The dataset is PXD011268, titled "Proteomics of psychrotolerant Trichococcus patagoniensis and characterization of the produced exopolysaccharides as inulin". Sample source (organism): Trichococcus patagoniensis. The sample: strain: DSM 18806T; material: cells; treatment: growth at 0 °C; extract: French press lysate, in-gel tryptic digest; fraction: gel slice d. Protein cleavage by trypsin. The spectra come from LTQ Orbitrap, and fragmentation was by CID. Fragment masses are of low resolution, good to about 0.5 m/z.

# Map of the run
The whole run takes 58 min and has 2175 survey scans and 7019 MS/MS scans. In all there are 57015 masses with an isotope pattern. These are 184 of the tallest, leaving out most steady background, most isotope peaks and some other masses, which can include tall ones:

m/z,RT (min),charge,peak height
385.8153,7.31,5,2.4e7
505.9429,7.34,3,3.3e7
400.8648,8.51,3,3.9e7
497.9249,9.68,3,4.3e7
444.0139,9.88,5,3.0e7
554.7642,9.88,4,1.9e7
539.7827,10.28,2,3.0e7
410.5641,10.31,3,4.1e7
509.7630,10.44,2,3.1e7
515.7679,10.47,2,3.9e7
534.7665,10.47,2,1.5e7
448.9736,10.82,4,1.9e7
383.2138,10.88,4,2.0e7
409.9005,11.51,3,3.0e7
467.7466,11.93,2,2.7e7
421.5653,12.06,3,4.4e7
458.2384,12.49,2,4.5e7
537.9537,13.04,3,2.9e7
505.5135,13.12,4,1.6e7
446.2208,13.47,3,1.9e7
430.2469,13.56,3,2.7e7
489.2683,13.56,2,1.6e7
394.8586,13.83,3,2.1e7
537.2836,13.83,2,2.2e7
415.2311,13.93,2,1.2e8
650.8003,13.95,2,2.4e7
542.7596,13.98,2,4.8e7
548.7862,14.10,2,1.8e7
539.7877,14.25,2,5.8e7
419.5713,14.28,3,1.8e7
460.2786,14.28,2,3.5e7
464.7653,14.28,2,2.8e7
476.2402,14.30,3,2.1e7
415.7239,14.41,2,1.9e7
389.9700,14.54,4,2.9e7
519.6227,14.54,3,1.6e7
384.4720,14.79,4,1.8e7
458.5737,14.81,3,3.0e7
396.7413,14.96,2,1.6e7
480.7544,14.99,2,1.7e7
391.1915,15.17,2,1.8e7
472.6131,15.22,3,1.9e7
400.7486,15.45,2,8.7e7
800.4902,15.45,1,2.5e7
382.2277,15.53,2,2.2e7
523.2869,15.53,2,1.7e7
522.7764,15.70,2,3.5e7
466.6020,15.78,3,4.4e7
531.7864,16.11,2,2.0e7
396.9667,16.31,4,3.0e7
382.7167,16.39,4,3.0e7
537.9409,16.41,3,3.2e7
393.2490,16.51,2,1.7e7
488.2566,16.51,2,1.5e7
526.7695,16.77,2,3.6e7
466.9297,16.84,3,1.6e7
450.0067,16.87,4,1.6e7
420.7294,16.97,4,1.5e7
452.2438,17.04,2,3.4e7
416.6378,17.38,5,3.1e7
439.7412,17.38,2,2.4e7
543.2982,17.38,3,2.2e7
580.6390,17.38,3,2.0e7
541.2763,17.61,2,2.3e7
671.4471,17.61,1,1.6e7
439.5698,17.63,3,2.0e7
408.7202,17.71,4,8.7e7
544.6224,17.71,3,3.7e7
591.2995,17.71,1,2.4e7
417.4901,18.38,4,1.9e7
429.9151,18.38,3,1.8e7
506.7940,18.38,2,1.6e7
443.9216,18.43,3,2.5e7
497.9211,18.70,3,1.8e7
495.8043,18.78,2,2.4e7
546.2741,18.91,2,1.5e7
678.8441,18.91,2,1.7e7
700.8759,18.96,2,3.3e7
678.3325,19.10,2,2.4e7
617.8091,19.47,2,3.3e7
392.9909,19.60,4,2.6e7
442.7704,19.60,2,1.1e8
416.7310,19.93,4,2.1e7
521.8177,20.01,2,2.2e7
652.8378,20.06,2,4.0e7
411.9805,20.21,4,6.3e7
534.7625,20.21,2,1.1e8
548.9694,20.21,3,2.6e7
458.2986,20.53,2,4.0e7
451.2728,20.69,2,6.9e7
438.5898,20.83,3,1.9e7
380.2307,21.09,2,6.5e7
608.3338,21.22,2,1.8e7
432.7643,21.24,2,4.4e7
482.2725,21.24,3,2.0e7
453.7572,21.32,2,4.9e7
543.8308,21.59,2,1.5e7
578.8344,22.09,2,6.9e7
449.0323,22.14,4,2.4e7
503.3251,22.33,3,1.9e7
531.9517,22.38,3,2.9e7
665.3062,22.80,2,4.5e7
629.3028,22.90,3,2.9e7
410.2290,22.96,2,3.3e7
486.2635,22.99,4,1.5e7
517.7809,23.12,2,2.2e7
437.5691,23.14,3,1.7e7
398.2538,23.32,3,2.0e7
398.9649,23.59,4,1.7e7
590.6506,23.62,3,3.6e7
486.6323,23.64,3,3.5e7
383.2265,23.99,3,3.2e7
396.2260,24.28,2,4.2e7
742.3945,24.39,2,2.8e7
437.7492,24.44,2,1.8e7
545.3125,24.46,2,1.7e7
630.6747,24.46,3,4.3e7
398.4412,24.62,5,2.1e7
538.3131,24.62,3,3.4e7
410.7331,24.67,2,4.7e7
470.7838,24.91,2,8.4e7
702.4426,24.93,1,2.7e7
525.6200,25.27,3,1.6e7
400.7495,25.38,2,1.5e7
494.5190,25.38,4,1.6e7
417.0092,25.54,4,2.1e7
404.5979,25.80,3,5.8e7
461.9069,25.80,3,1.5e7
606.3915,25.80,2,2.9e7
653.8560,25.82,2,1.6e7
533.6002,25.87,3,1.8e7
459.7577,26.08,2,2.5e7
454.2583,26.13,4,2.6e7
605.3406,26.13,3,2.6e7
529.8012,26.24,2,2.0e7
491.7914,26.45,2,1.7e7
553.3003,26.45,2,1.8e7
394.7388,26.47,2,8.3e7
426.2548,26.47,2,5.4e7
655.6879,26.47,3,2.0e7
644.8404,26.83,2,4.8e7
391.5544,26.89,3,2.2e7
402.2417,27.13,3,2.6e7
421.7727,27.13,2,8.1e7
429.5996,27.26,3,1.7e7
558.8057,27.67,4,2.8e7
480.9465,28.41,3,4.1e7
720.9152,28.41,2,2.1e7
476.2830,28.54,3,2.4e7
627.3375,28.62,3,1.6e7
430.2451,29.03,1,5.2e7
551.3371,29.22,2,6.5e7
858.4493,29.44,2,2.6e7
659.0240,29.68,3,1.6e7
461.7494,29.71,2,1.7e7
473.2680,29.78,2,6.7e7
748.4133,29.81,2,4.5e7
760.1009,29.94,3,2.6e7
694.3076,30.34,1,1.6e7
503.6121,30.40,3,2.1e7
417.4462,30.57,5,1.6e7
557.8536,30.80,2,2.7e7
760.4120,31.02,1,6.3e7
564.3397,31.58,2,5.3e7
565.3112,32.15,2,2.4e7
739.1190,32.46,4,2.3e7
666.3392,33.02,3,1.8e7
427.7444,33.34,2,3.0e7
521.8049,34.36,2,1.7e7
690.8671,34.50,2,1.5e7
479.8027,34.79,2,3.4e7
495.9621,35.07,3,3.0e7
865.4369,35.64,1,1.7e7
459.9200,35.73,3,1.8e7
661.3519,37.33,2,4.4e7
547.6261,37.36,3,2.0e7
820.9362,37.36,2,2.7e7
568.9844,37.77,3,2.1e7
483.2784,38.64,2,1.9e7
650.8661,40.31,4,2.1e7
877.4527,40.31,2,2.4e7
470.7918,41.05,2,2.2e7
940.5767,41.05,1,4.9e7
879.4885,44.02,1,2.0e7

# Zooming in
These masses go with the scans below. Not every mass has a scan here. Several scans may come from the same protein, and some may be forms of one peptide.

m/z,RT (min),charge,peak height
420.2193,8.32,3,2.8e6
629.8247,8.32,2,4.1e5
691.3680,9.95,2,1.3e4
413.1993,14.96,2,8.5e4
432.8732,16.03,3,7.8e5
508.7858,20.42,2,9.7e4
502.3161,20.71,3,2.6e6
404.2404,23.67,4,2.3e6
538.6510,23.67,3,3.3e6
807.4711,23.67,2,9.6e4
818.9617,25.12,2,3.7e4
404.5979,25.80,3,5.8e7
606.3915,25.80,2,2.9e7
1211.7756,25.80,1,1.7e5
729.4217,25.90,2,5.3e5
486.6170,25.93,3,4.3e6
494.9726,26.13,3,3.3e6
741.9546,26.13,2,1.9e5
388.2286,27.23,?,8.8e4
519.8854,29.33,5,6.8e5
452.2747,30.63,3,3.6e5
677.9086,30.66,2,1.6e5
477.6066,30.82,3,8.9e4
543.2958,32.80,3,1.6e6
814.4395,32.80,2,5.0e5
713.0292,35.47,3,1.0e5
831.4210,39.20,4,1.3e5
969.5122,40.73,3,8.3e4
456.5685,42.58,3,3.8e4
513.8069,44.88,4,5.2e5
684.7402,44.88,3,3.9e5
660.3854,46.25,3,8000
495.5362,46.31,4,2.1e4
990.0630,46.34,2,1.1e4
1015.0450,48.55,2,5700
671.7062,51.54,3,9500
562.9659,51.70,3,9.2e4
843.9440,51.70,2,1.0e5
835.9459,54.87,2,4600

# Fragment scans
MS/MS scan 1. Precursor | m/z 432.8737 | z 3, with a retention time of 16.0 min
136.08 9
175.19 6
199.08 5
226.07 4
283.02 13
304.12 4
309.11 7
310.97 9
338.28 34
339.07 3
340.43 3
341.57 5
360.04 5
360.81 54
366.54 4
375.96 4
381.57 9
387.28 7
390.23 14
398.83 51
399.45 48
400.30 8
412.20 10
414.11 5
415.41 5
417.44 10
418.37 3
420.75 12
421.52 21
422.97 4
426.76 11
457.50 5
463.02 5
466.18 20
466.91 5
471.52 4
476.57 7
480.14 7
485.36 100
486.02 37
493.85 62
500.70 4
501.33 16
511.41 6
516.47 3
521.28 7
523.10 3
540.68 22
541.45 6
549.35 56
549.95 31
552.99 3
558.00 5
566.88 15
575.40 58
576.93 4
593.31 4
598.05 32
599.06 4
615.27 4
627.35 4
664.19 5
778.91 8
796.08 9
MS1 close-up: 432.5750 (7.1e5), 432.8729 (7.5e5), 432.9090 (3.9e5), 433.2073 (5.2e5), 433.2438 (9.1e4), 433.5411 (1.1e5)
Ions assigned: y1 +R at 175.19; y2 +Y at 338.28; y3 +Y at 501.33; y4 +N at 615.27; y7 2+ +KEN at 493.85; y8 2+ +Y at 575.40; b2 +FY at 310.97; b6 2+ at 398.83; b7 2+ +Y at 480.14; y6-H2O 2+ at 420.75; a2 at 283.02; imm Y at 136.08
Peptide: FYKENNYYR, 0.99
Source protein: LexA repressor (lexA, A0A2T5IKB2)

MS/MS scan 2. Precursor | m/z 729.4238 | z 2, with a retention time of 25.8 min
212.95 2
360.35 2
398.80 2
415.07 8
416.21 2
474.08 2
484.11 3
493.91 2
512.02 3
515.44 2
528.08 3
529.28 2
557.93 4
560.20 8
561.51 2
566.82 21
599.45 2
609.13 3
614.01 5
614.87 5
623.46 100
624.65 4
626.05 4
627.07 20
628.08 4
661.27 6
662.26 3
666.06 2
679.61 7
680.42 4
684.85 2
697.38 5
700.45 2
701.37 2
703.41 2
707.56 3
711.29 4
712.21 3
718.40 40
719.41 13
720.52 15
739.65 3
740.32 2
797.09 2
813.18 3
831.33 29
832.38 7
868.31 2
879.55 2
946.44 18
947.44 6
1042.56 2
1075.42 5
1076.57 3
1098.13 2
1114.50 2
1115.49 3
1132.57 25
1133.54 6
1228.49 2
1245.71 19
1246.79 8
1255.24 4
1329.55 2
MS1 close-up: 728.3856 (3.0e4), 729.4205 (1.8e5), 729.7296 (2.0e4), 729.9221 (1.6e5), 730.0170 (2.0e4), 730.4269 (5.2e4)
Ions assigned: y5 at 560.20; y6 +T at 661.27; y7 +G at 718.40; y8 +I at 831.33; y9 +D at 946.44; y10 +E at 1075.42; y11 +G at 1132.57; y11 2+ at 566.82; y12 +L at 1245.71; y12 2+ at 623.46; b5 at 512.02; b6 +D at 627.07; b7 +I at 740.32; y7-NH3 at 701.37; y11-H2O at 1114.50; y11-NH3 at 1115.49; b6-H2O at 609.13; a5 at 484.11; prec-H2O 2+ at 720.52; b6 M+1 at 628.08; y6 M+1 at 662.26; y7 M+1 at 719.41; y8 M+1 at 832.38; y9 M+1 at 947.44; y10 M+1 at 1076.57; y11 M+1 at 1133.54; y12 M+1 at 1246.79
Peptide: VILGEDIGTTVRGK, 0.99
Source protein: Uridylate kinase (pyrH, A0A2T5IKA7)

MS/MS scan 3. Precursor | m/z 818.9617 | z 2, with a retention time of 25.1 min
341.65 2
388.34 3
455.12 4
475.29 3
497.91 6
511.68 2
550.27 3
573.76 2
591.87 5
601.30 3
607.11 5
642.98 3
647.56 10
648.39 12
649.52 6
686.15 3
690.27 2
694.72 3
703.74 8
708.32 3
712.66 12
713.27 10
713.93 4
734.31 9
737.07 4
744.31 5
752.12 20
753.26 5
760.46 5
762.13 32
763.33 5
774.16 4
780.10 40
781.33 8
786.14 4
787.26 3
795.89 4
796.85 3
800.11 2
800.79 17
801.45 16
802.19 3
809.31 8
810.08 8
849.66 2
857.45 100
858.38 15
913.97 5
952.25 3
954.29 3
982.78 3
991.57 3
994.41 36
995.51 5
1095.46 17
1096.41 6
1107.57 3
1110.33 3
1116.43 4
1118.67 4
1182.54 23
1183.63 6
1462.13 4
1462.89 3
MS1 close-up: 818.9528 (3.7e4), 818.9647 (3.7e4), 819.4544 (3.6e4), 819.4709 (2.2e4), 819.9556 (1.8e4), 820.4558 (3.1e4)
Ions assigned: y5 at 475.29; y8 +ITA at 760.46; y9 +P at 857.45; y10 +H at 994.41; y10 2+ at 497.91; y11 +T at 1095.46; y12 +S at 1182.54; y12 2+ at 591.87; y13 2+ +L at 648.39; y14 2+ +E at 712.66; b4 at 455.12; b7 +STH at 780.10; y14-H2O 2+ at 703.74; a7 at 752.12; y15 2+ or b7-H2O at 762.13; y9 M+1 at 858.38; y10 M+1 at 995.51; y11 M+1 at 1096.41; y12 M+1 at 1183.63
Peptide: LVELSTHPITASGGVR, 0.99
Source protein: 1-(5-phosphoribosyl)-5-[(5-phosphoribosylamino)methylideneamino] imidazole-4-carboxamide isomerase (hisA, A0A2T5IDA0)

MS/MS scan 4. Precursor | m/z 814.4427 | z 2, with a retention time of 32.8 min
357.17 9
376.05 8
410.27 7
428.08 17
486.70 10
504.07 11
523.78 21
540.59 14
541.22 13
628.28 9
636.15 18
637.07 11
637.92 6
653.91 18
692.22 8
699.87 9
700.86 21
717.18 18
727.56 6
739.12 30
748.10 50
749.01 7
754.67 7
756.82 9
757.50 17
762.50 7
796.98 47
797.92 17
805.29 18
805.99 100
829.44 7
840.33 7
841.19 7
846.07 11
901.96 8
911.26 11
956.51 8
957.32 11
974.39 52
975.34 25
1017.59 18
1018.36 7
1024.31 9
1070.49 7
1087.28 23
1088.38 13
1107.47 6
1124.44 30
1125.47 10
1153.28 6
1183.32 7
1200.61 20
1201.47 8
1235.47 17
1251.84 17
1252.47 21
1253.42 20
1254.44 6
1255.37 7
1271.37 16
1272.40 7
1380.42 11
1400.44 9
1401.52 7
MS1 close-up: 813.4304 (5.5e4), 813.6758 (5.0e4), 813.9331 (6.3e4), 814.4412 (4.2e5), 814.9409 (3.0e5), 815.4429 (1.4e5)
Ions assigned: y3 +KND at 376.05; y4 +Q at 504.07; y6 +NV at 717.18; y7 +E at 846.07; y8 +K at 974.39; y9 +I at 1087.28; y10 +L at 1200.61; y11 +A at 1271.37; y12 +E at 1400.44; y12 2+ at 700.86; y13 2+ +L at 757.50; b3 +NLE at 357.17; b4 +A at 428.08; b5 +L at 541.22; b8 +IKE at 911.26; b10 +NV at 1124.44; b11 +Q at 1252.47; b12 +K at 1380.42; y8-NH3 at 957.32; y9-NH3 at 1070.49; y10-NH3 at 1183.32; b10-NH3 at 1107.47; b11-NH3 at 1235.47; b6-H2O or y11 2+ at 636.15; b13 2+ or y13-H2O 2+ at 748.10; prec-H2O 2+ at 805.29; y8 M+1 at 975.34; y9 M+1 at 1088.38; b10 M+1 at 1125.47; y10 M+1 at 1201.47; b11 M+1 at 1253.42; y11 M+1 at 1272.40; y12 M+1 at 1401.52
Peptide: NLEALIKENVQKND, 0.99
Source protein: HPr kinase/phosphorylase (hprK, A0A2T5IMG9)

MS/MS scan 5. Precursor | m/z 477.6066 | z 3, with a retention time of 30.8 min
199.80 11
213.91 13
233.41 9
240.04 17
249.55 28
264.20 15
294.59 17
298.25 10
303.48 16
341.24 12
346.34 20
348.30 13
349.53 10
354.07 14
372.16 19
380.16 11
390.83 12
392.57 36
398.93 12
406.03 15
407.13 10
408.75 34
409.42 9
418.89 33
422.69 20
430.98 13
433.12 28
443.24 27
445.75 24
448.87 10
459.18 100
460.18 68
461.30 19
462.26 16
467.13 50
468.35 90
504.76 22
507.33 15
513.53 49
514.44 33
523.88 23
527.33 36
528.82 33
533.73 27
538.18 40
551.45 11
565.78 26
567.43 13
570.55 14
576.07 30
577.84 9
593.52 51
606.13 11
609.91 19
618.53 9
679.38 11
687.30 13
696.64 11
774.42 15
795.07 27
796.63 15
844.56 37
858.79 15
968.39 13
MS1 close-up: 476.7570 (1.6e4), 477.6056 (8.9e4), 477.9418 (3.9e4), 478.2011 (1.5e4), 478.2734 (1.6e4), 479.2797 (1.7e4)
Ions assigned: no ion series assigned
Peptide: none found

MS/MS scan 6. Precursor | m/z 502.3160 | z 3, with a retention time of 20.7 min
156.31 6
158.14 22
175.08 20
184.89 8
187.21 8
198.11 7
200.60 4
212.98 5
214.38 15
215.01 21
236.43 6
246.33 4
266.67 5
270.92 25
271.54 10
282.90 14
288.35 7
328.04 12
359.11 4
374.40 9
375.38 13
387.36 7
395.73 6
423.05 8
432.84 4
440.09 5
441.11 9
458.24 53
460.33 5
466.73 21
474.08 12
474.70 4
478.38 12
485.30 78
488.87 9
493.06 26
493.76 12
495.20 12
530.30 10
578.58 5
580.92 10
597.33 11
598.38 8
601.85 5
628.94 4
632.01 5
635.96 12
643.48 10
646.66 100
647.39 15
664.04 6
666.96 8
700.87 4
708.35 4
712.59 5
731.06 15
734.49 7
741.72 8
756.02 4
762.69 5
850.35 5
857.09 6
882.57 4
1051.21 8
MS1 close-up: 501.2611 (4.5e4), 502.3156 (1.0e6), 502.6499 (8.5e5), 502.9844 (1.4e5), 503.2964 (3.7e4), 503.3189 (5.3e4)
Ions assigned: no ion series assigned
Peptide: none found

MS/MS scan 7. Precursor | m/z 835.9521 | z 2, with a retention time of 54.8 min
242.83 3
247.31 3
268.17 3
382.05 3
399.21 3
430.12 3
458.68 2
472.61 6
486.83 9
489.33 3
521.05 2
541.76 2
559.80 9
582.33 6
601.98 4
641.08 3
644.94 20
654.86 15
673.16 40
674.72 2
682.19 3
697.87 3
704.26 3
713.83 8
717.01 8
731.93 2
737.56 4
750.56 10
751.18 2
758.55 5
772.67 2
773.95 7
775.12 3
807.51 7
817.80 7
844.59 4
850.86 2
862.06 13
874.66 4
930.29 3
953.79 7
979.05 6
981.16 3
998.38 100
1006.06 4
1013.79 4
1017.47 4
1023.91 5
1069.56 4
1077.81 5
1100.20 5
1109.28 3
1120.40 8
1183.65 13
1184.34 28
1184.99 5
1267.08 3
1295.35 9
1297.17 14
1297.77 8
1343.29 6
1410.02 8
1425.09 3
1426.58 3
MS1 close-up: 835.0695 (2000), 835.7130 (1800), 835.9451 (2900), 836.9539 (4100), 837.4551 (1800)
Ions assigned: y5 at 601.98; y6 +D at 717.01; y9 +PAI at 998.38; y10 +W at 1184.34; y12 +EI at 1426.58; y12 2+ at 713.83; b4 at 486.83; b5 +W at 673.16; b11 at 1295.35; y2-H2O at 242.83; b5-H2O at 654.86; a5 at 644.94
Peptide: MIEIWPAIDLIDNK, 0.99
Source protein: 1-(5-phosphoribosyl)-5-[(5-phosphoribosylamino)methylideneamino] imidazole-4-carboxamide isomerase (hisA, A0A2T5IDA0)

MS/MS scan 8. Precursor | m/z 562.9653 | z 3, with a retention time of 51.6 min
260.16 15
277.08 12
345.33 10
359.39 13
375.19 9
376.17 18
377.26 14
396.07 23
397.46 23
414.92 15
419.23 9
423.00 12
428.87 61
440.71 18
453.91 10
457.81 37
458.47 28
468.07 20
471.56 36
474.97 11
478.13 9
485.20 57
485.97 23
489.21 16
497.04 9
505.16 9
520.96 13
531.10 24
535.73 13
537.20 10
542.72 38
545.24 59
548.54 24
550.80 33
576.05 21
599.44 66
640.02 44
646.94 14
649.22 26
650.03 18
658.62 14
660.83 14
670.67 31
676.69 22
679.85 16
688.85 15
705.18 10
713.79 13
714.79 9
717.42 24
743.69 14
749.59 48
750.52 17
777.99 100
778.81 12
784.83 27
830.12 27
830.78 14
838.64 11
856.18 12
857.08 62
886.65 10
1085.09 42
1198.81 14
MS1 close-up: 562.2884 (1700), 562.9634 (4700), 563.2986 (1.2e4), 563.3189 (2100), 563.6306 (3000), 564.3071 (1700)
Ions assigned: y7 at 830.12; y11 2+ at 649.22; b7 at 857.08; b7 2+ at 428.87; b9 +ID at 1085.09; b10 2+ +L at 599.44; y12 2+ or b12 2+ at 713.79
Peptide: M(+15.99)IEIWPAIDLIDNK, 0.99
Source protein: 1-(5-phosphoribosyl)-5-[(5-phosphoribosylamino)methylideneamino] imidazole-4-carboxamide isomerase (hisA, A0A2T5IDA0)

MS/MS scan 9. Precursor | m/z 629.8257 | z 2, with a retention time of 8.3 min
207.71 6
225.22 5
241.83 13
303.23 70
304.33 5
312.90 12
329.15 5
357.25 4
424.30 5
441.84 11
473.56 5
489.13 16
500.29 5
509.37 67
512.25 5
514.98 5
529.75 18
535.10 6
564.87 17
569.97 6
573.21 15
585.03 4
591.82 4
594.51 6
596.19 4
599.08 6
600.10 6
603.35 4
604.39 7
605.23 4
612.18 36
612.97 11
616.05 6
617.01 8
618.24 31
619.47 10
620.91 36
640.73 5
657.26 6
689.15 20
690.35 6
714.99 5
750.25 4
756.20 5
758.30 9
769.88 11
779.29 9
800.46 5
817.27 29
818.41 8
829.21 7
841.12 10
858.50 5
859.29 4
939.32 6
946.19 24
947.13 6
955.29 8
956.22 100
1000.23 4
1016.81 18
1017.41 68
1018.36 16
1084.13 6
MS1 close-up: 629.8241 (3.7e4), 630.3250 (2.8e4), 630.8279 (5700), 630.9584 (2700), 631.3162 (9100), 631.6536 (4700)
Ions assigned: y2 +KR at 303.23; y4 +AD at 489.13; y5 +E at 618.24; y6 +A at 689.15; y7 +Q at 817.27; y8 +E at 946.19; y8 2+ at 473.56; y9 +A at 1017.41; y9 2+ at 509.37; y10 2+ +Q at 573.21; b2 +LQ at 241.83; b3 +A at 312.90; b4 +E at 441.84; b5 +Q at 569.97; b8 +AEA at 841.12; b9 +D at 956.22; b10 +K at 1084.13; y5-H2O at 600.10; y9-NH3 at 1000.23; b9-NH3 at 939.32; prec-H2O 2+ at 620.91; y6 M+1 at 690.35; y7 M+1 at 818.41; y8 M+1 at 947.13; y9 M+1 at 1018.36
Peptide: LQAEQAEADKR, 0.99
Source protein: Flotillin-like protein FloA (floA, A0A2T5IAC3)

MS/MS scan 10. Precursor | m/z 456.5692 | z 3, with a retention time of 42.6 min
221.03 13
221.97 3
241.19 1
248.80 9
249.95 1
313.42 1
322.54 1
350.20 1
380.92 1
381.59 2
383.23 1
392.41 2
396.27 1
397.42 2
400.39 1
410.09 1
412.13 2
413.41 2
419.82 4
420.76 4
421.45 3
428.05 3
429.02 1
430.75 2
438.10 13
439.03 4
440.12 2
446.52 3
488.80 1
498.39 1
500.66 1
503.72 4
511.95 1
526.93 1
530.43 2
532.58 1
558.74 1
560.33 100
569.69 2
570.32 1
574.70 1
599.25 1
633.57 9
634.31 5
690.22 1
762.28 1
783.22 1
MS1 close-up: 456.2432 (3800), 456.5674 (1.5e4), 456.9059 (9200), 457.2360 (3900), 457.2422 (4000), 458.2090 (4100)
Ions assigned: y7 2+ at 446.52; y8 2+ +D at 503.72; y9 2+ +L at 560.33; y10 2+ +F at 633.57; y7-NH3 2+ at 438.10; a2 at 221.03; y6-H2O 3+ or b2 at 248.80
Peptide: TFLDELKNMEK, 0.98
Source protein: Transcriptional repressor NrdR (nrdR, A0A2T5IQZ1)

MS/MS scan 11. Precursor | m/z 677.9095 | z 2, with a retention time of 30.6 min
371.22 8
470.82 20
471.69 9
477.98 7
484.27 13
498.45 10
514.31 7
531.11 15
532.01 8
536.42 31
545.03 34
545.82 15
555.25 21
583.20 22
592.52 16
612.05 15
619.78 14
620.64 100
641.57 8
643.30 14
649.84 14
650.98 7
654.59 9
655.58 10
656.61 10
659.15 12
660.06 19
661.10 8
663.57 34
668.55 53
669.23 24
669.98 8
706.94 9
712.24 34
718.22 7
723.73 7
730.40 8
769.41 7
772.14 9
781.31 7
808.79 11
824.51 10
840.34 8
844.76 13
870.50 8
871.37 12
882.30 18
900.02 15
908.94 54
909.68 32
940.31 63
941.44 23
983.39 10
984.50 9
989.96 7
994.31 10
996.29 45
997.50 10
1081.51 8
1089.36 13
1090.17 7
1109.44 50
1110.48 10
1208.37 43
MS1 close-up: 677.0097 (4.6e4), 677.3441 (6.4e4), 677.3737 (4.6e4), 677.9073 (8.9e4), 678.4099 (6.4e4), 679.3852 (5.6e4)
Ions assigned: y6 at 643.30; y7 +E at 772.14; y8 +V at 871.37; y11 2+ +RVI at 620.64; b5 at 583.20; b6 +E at 712.24; b7 +G at 769.41; b8 +I at 882.30; b9 +N at 996.29; b10 +I at 1109.44; a10 at 1081.51; a5 or b10 2+ at 555.25; prec-H2O 2+ at 668.55; b10 M+1 at 1110.48
Peptide: DRVIVEGINIVK, 0.99
Source protein: Large ribosomal subunit protein uL24 (rplX, A0A2T5IP82)

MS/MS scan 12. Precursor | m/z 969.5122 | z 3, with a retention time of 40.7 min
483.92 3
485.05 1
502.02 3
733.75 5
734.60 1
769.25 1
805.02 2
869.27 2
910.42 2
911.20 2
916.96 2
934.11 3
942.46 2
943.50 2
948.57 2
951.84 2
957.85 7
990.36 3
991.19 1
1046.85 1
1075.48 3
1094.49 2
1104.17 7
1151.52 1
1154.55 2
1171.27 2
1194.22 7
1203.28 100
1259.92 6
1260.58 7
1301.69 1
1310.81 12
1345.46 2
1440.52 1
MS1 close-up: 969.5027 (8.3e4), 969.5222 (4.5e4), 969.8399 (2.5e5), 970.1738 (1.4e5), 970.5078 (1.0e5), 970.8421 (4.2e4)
Ions assigned: y17 2+ at 934.11; y18 2+ +L at 990.36; y20 2+ +GI at 1075.48; y21 2+ +G at 1104.17; y22 2+ +T at 1154.55; y23 2+ +P at 1203.28; y24 2+ +N at 1260.58; y25 2+ +T at 1310.81; y23-H2O 2+ at 1194.22
Peptide: ASQTNPTGGILEEAAPIHVSNIM(+15.99)LIDAK, 0.99
Source protein: Large ribosomal subunit protein uL24 (rplX, A0A2T5IP82)

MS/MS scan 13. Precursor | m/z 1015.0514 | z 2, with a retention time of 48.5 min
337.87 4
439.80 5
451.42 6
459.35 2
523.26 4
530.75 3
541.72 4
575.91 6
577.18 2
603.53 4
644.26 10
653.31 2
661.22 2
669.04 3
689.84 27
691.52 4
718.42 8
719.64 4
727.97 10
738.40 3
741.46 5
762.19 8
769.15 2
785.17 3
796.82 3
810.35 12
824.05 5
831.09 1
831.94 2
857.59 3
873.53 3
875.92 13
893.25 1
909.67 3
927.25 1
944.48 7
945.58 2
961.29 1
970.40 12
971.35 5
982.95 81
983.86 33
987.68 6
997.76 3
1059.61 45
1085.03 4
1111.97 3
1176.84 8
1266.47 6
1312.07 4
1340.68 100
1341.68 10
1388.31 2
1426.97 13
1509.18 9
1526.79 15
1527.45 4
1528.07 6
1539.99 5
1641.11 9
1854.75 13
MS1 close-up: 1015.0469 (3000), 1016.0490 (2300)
Ions assigned: y5 at 603.53; y6 +D at 718.42; y8 +LI at 944.48; y9 +D at 1059.61; y12 +PAI at 1340.68; y13 +W at 1526.79; b7 at 857.59; b8 +I at 970.40; b12 at 1426.97; b16 at 1854.75; y15-H2O 2+ at 875.92; y8 M+1 at 945.58; b8 M+1 at 971.35; y12 M+1 at 1341.68
Peptide: M(+15.99)IEIWPAIDLIDNKSVR, 0.99
Source protein: 1-(5-phosphoribosyl)-5-[(5-phosphoribosylamino)methylideneamino] imidazole-4-carboxamide isomerase (hisA, A0A2T5IDA0)

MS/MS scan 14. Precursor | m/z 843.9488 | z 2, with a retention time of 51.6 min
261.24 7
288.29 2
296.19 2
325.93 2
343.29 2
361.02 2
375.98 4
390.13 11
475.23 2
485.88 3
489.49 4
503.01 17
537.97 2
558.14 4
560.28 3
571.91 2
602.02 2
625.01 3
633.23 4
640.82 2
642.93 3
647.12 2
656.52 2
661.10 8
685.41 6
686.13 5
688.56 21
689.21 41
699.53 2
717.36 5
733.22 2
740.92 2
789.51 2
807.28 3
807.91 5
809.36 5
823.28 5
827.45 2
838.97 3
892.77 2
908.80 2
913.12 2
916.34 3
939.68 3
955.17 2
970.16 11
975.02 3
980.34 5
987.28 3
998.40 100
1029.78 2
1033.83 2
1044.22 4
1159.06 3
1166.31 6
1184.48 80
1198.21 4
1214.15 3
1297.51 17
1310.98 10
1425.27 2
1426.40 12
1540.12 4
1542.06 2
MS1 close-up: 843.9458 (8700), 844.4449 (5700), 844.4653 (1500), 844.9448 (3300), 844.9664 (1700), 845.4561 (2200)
Relative to scan 7, the neutral mass is about 15.99 Da heavier. Shared peaks include scan 7's y5, y6, y9 and y10. Moved by the same mass: scan 7's b4 to 503.01, b5 to 689.21.
Ions assigned: y3 +DNK at 375.98; y5 +LI at 602.02; y6 +D at 717.36; y9 +PAI at 998.40; y10 +W at 1184.48; y11 +I at 1297.51; b3 +M(+15.99)IE at 390.13; b4 +I at 503.01; b5 +W at 689.21; b8 +PAI at 970.16; y9-H2O at 980.34; a5 at 661.10; b12 or y12 at 1426.40
Peptide: M(+15.99)IEIWPAIDLIDNK, 0.99
Source protein: 1-(5-phosphoribosyl)-5-[(5-phosphoribosylamino)methylideneamino] imidazole-4-carboxamide isomerase (hisA, A0A2T5IDA0)

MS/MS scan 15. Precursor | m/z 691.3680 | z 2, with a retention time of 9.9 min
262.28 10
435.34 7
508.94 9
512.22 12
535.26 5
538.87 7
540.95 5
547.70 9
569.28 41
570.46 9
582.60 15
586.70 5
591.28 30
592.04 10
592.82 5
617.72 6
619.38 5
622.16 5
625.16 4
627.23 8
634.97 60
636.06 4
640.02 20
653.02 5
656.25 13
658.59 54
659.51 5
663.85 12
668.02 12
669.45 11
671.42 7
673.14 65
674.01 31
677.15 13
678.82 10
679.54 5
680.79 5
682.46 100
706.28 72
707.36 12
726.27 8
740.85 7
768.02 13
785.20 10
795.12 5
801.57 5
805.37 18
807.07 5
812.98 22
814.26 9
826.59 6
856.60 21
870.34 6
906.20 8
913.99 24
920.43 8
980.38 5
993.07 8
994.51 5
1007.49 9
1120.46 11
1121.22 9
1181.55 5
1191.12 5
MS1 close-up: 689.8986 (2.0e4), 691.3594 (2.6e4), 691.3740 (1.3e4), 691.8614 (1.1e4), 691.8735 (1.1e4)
Ions assigned: y4 at 512.22; y5 +G at 569.28; y6 +H at 706.28; y7 +V at 805.37; y10 2+ +TST at 547.70; y11 +S at 1181.55; y11 2+ at 591.28; y12 2+ +S at 634.97; b9 at 870.34; b10 +H at 1007.49; b11 +L at 1120.46; prec-H2O 2+ at 682.46; y5 M+1 at 570.46; y6 M+1 at 707.36
Peptide: LSSTSTVHGHLSR, 0.99
Source protein: LexA repressor (lexA, A0A2T5IKB2)

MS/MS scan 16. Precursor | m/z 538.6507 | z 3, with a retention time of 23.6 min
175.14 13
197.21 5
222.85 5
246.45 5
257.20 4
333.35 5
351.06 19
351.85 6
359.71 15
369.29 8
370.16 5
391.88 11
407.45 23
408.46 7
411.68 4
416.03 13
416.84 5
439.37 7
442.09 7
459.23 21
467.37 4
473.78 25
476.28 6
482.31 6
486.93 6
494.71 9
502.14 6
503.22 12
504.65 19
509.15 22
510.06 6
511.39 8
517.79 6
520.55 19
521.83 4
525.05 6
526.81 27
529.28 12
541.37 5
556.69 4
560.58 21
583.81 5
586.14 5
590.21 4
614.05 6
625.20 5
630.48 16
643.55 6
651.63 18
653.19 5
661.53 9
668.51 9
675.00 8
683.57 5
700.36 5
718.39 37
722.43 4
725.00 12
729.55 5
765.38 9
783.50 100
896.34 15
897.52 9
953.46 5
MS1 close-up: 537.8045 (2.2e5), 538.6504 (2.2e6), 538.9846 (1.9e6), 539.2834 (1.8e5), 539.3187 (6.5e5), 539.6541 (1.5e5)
Relative to scan 2, the neutral mass is about 156.10 Da heavier. Recurring here: that scan's y5, y6 and y7. Shifted by that mass: scan 2's b5 to 668.51 (b6 here), b6 to 783.50 (b7 here).
Ions assigned: y4 at 459.23; y5 +T at 560.58; y6 +T at 661.53; y7 +G at 718.39; y7 2+ at 359.71; y9 2+ +DI at 473.78; y14 2+ at 729.55; b3 +RVI at 369.29; b4 +L at 482.31; b6 +GE at 668.51; b7 +D at 783.50; b9 +IG at 953.46; y8-H2O 2+ at 407.45; b7-H2O at 765.38; y12 3+ or y8 2+ at 416.03
Peptide: RVILGEDIGTTVRGK, 0.99
Source protein: Uridylate kinase (pyrH, A0A2T5IKA7)

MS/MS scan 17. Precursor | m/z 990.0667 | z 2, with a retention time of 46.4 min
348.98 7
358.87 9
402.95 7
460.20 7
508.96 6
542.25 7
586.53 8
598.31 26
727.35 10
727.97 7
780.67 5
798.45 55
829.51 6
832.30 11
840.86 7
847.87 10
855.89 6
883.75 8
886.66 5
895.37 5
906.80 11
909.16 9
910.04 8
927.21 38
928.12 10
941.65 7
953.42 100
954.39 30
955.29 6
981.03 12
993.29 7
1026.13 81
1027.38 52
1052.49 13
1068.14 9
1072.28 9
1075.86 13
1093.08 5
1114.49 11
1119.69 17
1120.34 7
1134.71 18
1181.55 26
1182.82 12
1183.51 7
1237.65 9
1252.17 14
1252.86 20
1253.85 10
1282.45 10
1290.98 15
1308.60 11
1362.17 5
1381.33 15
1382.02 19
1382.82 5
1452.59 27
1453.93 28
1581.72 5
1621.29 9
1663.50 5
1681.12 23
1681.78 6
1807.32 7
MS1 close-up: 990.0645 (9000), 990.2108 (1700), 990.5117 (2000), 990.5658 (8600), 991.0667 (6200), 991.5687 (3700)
Ions assigned: y3 +ALR at 358.87; y9 at 953.42; y10 +V at 1052.49; y11 +E at 1181.55; y12 +A at 1252.86; y13 +E at 1381.33; y14 +A at 1452.59; y15 +E at 1581.72; y16 2+ +V at 840.86; b6 at 598.31; b7 +E at 727.35; b8 +A at 798.45; b9 +E at 927.21; b10 +V at 1026.13; y5-NH3 at 542.25; b9-H2O at 909.16; prec-H2O 2+ at 981.03; b9 M+1 at 928.12; y9 M+1 at 954.39; y12 M+1 at 1253.85
Peptide: AKVVEAEAEVPLALAEALR, 0.99
Source protein: Flotillin-like protein FloA (floA, A0A2T5IAC3)

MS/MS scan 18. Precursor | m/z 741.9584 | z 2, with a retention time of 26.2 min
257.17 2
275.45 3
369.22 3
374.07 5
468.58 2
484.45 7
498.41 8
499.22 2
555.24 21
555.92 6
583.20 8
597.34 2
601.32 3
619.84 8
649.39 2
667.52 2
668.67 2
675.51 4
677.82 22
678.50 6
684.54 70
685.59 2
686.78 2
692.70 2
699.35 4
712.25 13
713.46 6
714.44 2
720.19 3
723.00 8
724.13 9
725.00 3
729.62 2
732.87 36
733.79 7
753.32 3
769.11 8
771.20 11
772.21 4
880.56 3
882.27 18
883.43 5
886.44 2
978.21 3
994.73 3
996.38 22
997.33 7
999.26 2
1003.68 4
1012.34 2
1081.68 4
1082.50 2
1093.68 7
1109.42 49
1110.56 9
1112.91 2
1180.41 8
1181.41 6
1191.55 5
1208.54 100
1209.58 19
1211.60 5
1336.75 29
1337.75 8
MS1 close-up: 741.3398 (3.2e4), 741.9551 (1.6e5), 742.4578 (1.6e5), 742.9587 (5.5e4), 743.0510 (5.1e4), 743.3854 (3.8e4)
Compared with scan 11, this peptide measures about 128.10 Da heavier. Shared peaks include scan 11's b6, b7, b8, b9 and b10. Moved by the same mass, divided by the ion's charge: scan 11's y6 to 771.20 (y7 here), y11 2+ to 684.54 (y12 2+ here).
Ions assigned: y3 +VKK at 374.07; y5 +NI at 601.32; y7 +GI at 771.20; y11 at 1211.60; y12 2+ +R at 684.54; b6 at 712.25; b7 +G at 769.11; b8 +I at 882.27; b9 +N at 996.38; b10 +I at 1109.42; b11 +V at 1208.54; b12 +K at 1336.75; y2-H2O at 257.17; y7-H2O at 753.32; b11-NH3 at 1191.55; a5 or b10 2+ at 555.24; prec-H2O 2+ at 732.87; y7 M+1 at 772.21; b9 M+1 at 997.33; b10 M+1 at 1110.56; b11 M+1 at 1209.58; b12 M+1 at 1337.75
Peptide: DRVIVEGINIVKK, 0.99
Source protein: Large ribosomal subunit protein uL24 (rplX, A0A2T5IP82)

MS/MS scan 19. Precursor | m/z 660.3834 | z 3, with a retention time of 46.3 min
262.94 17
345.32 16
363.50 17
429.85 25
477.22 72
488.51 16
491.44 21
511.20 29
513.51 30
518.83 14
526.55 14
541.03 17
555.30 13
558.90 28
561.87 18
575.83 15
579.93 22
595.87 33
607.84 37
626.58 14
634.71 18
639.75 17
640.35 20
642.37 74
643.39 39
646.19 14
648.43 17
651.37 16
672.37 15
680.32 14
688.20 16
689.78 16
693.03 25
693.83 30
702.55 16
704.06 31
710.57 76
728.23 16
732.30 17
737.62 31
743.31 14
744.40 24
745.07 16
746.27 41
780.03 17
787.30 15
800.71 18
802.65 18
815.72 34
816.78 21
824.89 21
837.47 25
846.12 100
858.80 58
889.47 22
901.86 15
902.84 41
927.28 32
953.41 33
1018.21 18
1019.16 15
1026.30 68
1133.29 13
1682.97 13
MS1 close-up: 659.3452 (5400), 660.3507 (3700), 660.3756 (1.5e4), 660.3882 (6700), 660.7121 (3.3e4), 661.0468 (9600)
Same neutral mass as scan 17, in a different charge state and at about the same time. The peaks in common include scan 17's b9, b10 and y9.
Ions assigned: y5 at 558.90; y6 +L at 672.37; y7 +A at 743.31; y9 +PL at 953.41; y9 2+ at 477.22; y10 2+ +V at 526.55; y12 2+ +AE at 626.58; b9 at 927.28; b10 +V at 1026.30; b10 2+ at 513.51; b14 2+ at 710.57; b15 2+ +A at 746.27; b17 2+ +EA at 846.12; b18 2+ +L at 902.84; b17-H2O 2+ at 837.47
Peptide: AKVVEAEAEVPLALAEALR, 0.99
Source protein: Flotillin-like protein FloA (floA, A0A2T5IAC3)

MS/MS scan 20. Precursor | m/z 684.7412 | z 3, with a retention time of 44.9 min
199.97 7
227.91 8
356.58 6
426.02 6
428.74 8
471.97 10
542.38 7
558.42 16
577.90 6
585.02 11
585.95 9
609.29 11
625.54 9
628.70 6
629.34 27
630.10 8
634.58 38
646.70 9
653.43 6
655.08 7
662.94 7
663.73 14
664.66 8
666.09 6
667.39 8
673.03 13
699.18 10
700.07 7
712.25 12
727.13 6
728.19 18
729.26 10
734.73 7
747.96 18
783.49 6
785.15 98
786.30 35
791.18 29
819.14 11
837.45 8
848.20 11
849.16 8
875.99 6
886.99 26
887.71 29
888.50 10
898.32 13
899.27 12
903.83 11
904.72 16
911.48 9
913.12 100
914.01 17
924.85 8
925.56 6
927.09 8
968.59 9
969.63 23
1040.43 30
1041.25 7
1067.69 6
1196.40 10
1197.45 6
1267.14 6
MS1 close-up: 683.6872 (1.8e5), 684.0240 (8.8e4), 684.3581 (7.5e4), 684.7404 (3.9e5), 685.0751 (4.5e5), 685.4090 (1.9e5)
Ions assigned: y7 at 629.34; y8 +V at 728.19; y9 +G at 785.15; y10 +L at 898.32; y16 2+ at 791.18; y17 2+ +D at 848.20; y18 2+ +E at 913.12; y19 3+ +I at 646.70; b2 +NI at 227.91; b4 +ED at 471.97; b5 +I at 585.02; b9 2+ at 542.38; b11 2+ +AL at 634.58; b12 2+ +G at 662.94; b13 2+ +V at 712.25; b14 2+ +A at 747.96; b15 2+ +A at 783.49; b16 2+ +A at 819.14; b18 2+ +IV at 924.85; y18-H2O 2+ at 903.83; a2 at 199.97; y19 2+ or y11 at 969.63; y8 M+1 at 729.26; y9 M+1 at 786.30
Peptide: NIEDIKKLEALGVAAAIVGK, 0.99
Source protein: 1-(5-phosphoribosyl)-5-[(5-phosphoribosylamino)methylideneamino] imidazole-4-carboxamide isomerase (hisA, A0A2T5IDA0)

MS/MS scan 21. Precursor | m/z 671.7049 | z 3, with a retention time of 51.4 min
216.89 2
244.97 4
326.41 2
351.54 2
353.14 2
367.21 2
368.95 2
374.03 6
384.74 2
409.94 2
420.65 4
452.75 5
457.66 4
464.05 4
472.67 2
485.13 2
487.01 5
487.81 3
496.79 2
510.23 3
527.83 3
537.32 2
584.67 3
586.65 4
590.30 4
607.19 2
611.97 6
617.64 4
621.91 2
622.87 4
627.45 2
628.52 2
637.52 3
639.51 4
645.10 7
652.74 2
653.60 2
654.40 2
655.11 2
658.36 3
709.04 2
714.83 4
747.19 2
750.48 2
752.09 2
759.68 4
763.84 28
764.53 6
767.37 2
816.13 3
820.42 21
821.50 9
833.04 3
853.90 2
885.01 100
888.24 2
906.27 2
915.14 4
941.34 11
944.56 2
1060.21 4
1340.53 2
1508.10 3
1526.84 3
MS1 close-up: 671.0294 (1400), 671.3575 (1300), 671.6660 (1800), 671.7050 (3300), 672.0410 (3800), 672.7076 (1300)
Compared with scan 13, the neutral mass is about 16.00 Da lighter. The peaks in common include scan 13's y8, y12 and y13.
Ions assigned: y8 at 944.56; y8 2+ at 472.67; y10 2+ +ID at 586.65; y12 +PA at 1340.53; y13 +W at 1526.84; y13 2+ at 763.84; y14 2+ +I at 820.42; y15 2+ +E at 885.01; y16 2+ +I at 941.34; b2 +MI at 244.97; b3 +E at 374.03; b4 +I at 487.01; b5-H2O at 655.11
Peptide: MIEIWPAIDLIDNKSVR, 0.99
Source protein: 1-(5-phosphoribosyl)-5-[(5-phosphoribosylamino)methylideneamino] imidazole-4-carboxamide isomerase (hisA, A0A2T5IDA0)

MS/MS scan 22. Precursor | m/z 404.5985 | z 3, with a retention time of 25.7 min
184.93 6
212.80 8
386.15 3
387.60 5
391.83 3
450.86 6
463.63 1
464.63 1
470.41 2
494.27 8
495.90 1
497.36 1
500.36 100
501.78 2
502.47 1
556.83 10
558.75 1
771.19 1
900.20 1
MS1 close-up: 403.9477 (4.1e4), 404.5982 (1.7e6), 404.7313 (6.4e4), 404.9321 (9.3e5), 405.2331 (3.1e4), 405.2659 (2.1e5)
Ions assigned: y7 at 771.19; y7 2+ at 386.15; y8 +E at 900.20; y8 2+ at 450.86; y9 2+ +V at 500.36; y10 2+ +I at 556.83; b2 +VI at 212.80; a2 at 184.93
Peptide: VIVEGINIVKK, 0.90
Source protein: Large ribosomal subunit protein uL24 (rplX, A0A2T5IP82)

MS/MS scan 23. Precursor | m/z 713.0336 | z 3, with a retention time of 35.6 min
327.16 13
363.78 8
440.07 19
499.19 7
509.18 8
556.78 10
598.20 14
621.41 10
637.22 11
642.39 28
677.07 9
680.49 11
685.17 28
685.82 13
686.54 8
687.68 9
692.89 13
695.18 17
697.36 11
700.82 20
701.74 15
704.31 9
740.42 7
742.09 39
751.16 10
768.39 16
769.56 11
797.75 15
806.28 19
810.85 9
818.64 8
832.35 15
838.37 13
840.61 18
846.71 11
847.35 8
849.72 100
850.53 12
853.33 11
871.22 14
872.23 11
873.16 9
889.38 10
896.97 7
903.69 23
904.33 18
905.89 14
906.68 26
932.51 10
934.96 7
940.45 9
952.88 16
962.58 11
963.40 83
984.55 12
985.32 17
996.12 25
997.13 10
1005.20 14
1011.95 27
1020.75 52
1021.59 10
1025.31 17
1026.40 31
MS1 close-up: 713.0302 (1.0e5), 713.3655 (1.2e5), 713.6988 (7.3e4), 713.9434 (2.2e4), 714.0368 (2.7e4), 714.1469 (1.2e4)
Ions assigned: y7 at 871.22; y9 2+ +QL at 556.78; y10 2+ +E at 621.41; y11 2+ +K at 685.17; y14 2+ +SQI at 849.72; y15 2+ +L at 905.89; y16 2+ +N at 963.40; y17 2+ +D at 1020.75; b3 +PDN at 327.16; b4 +L at 440.07; b7 +SQI at 768.39; b9 +KE at 1025.31; b14 2+ at 846.71; b17 2+ +LGQ at 996.12; y15-H2O 2+ at 896.97; b5-H2O at 509.18; b6-H2O at 637.22; b7-NH3 at 751.16; a5 at 499.19; y6 or y12 2+ at 742.09
Peptide: PDNLSQIKEQLEC(+57.02)HLGQK, 0.99
Source protein: Uncharacterized protein Veg (C8U37_10358, A0A2T5IPC7)

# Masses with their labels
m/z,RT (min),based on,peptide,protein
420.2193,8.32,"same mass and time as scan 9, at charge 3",LQAEQAEADKR,floA
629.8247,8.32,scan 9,LQAEQAEADKR,floA
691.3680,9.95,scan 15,LSSTSTVHGHLSR,lexA
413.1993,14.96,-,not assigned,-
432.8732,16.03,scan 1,FYKENNYYR,lexA
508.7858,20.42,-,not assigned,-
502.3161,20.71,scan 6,not assigned,-
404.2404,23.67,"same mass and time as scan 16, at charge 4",RVILGEDIGTTVRGK,pyrH
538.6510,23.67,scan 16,RVILGEDIGTTVRGK,pyrH
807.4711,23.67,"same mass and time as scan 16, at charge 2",RVILGEDIGTTVRGK,pyrH
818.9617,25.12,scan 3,LVELSTHPITASGGVR,hisA
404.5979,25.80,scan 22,VIVEGINIVKK,rplX
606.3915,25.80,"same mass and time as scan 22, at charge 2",VIVEGINIVKK,rplX
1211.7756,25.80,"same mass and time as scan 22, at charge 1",VIVEGINIVKK,rplX
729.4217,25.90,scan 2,VILGEDIGTTVRGK,pyrH
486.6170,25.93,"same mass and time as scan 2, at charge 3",VILGEDIGTTVRGK,pyrH
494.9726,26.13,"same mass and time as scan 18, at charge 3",DRVIVEGINIVKK,rplX
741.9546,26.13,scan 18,DRVIVEGINIVKK,rplX
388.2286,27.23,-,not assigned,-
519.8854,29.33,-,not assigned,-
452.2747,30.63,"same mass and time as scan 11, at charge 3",DRVIVEGINIVK,rplX
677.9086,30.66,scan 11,DRVIVEGINIVK,rplX
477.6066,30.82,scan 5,not assigned,-
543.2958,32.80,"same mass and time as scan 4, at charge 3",NLEALIKENVQKND,hprK
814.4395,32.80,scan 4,NLEALIKENVQKND,hprK
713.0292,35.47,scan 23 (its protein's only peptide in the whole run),PDNLSQIKEQLEC(+57.02)HLGQK,Uncharacterized protein Veg (A0A2T5IPC7) (rests on one peptide)
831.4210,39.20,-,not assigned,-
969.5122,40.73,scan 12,ASQTNPTGGILEEAAPIHVSNIM(+15.99)LIDAK,rplX
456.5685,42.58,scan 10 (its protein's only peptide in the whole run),TFLDELKNMEK,nrdR (rests on one peptide)
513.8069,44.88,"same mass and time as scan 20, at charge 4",NIEDIKKLEALGVAAAIVGK,hisA
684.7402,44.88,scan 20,NIEDIKKLEALGVAAAIVGK,hisA
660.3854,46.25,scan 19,AKVVEAEAEVPLALAEALR,floA
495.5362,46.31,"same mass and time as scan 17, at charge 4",AKVVEAEAEVPLALAEALR,floA
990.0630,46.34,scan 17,AKVVEAEAEVPLALAEALR,floA
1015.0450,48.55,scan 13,M(+15.99)IEIWPAIDLIDNKSVR,hisA
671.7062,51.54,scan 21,MIEIWPAIDLIDNKSVR,hisA
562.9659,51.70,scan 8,M(+15.99)IEIWPAIDLIDNK,hisA
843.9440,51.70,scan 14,M(+15.99)IEIWPAIDLIDNK,hisA
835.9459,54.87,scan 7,MIEIWPAIDLIDNK,hisA

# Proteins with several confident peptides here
- Scans 1 and 15: 2 peptides of LexA repressor (lexA, A0A2T5IKB2). These scans cover residues 38-50 and 168-176 of its 207 residues.
- Scans 2 and 16: 2 peptides of Uridylate kinase (pyrH, A0A2T5IKA7). These scans cover residues 226-240 of its 240 residues.
- Scans 3, 7, 8, 13, 14, 20 and 21: 4 peptides of 1-(5-phosphoribosyl)-5-[(5-phosphoribosylamino)methylideneamino] imidazole-4-carboxamide isomerase (hisA, A0A2T5IDA0). These scans cover residues 1-17 and 187-222 of its 234 residues.
- Scans 9, 17 and 19: 2 peptides of Flotillin-like protein FloA (floA, A0A2T5IAC3). These scans cover residues 235-245 and 274-292 of its 328 residues.
- Scans 11, 12, 18 and 22: 4 peptides of Large ribosomal subunit protein uL24 (rplX, A0A2T5IP82). These scans cover residues 31-43 and 47-74 of its 102 residues.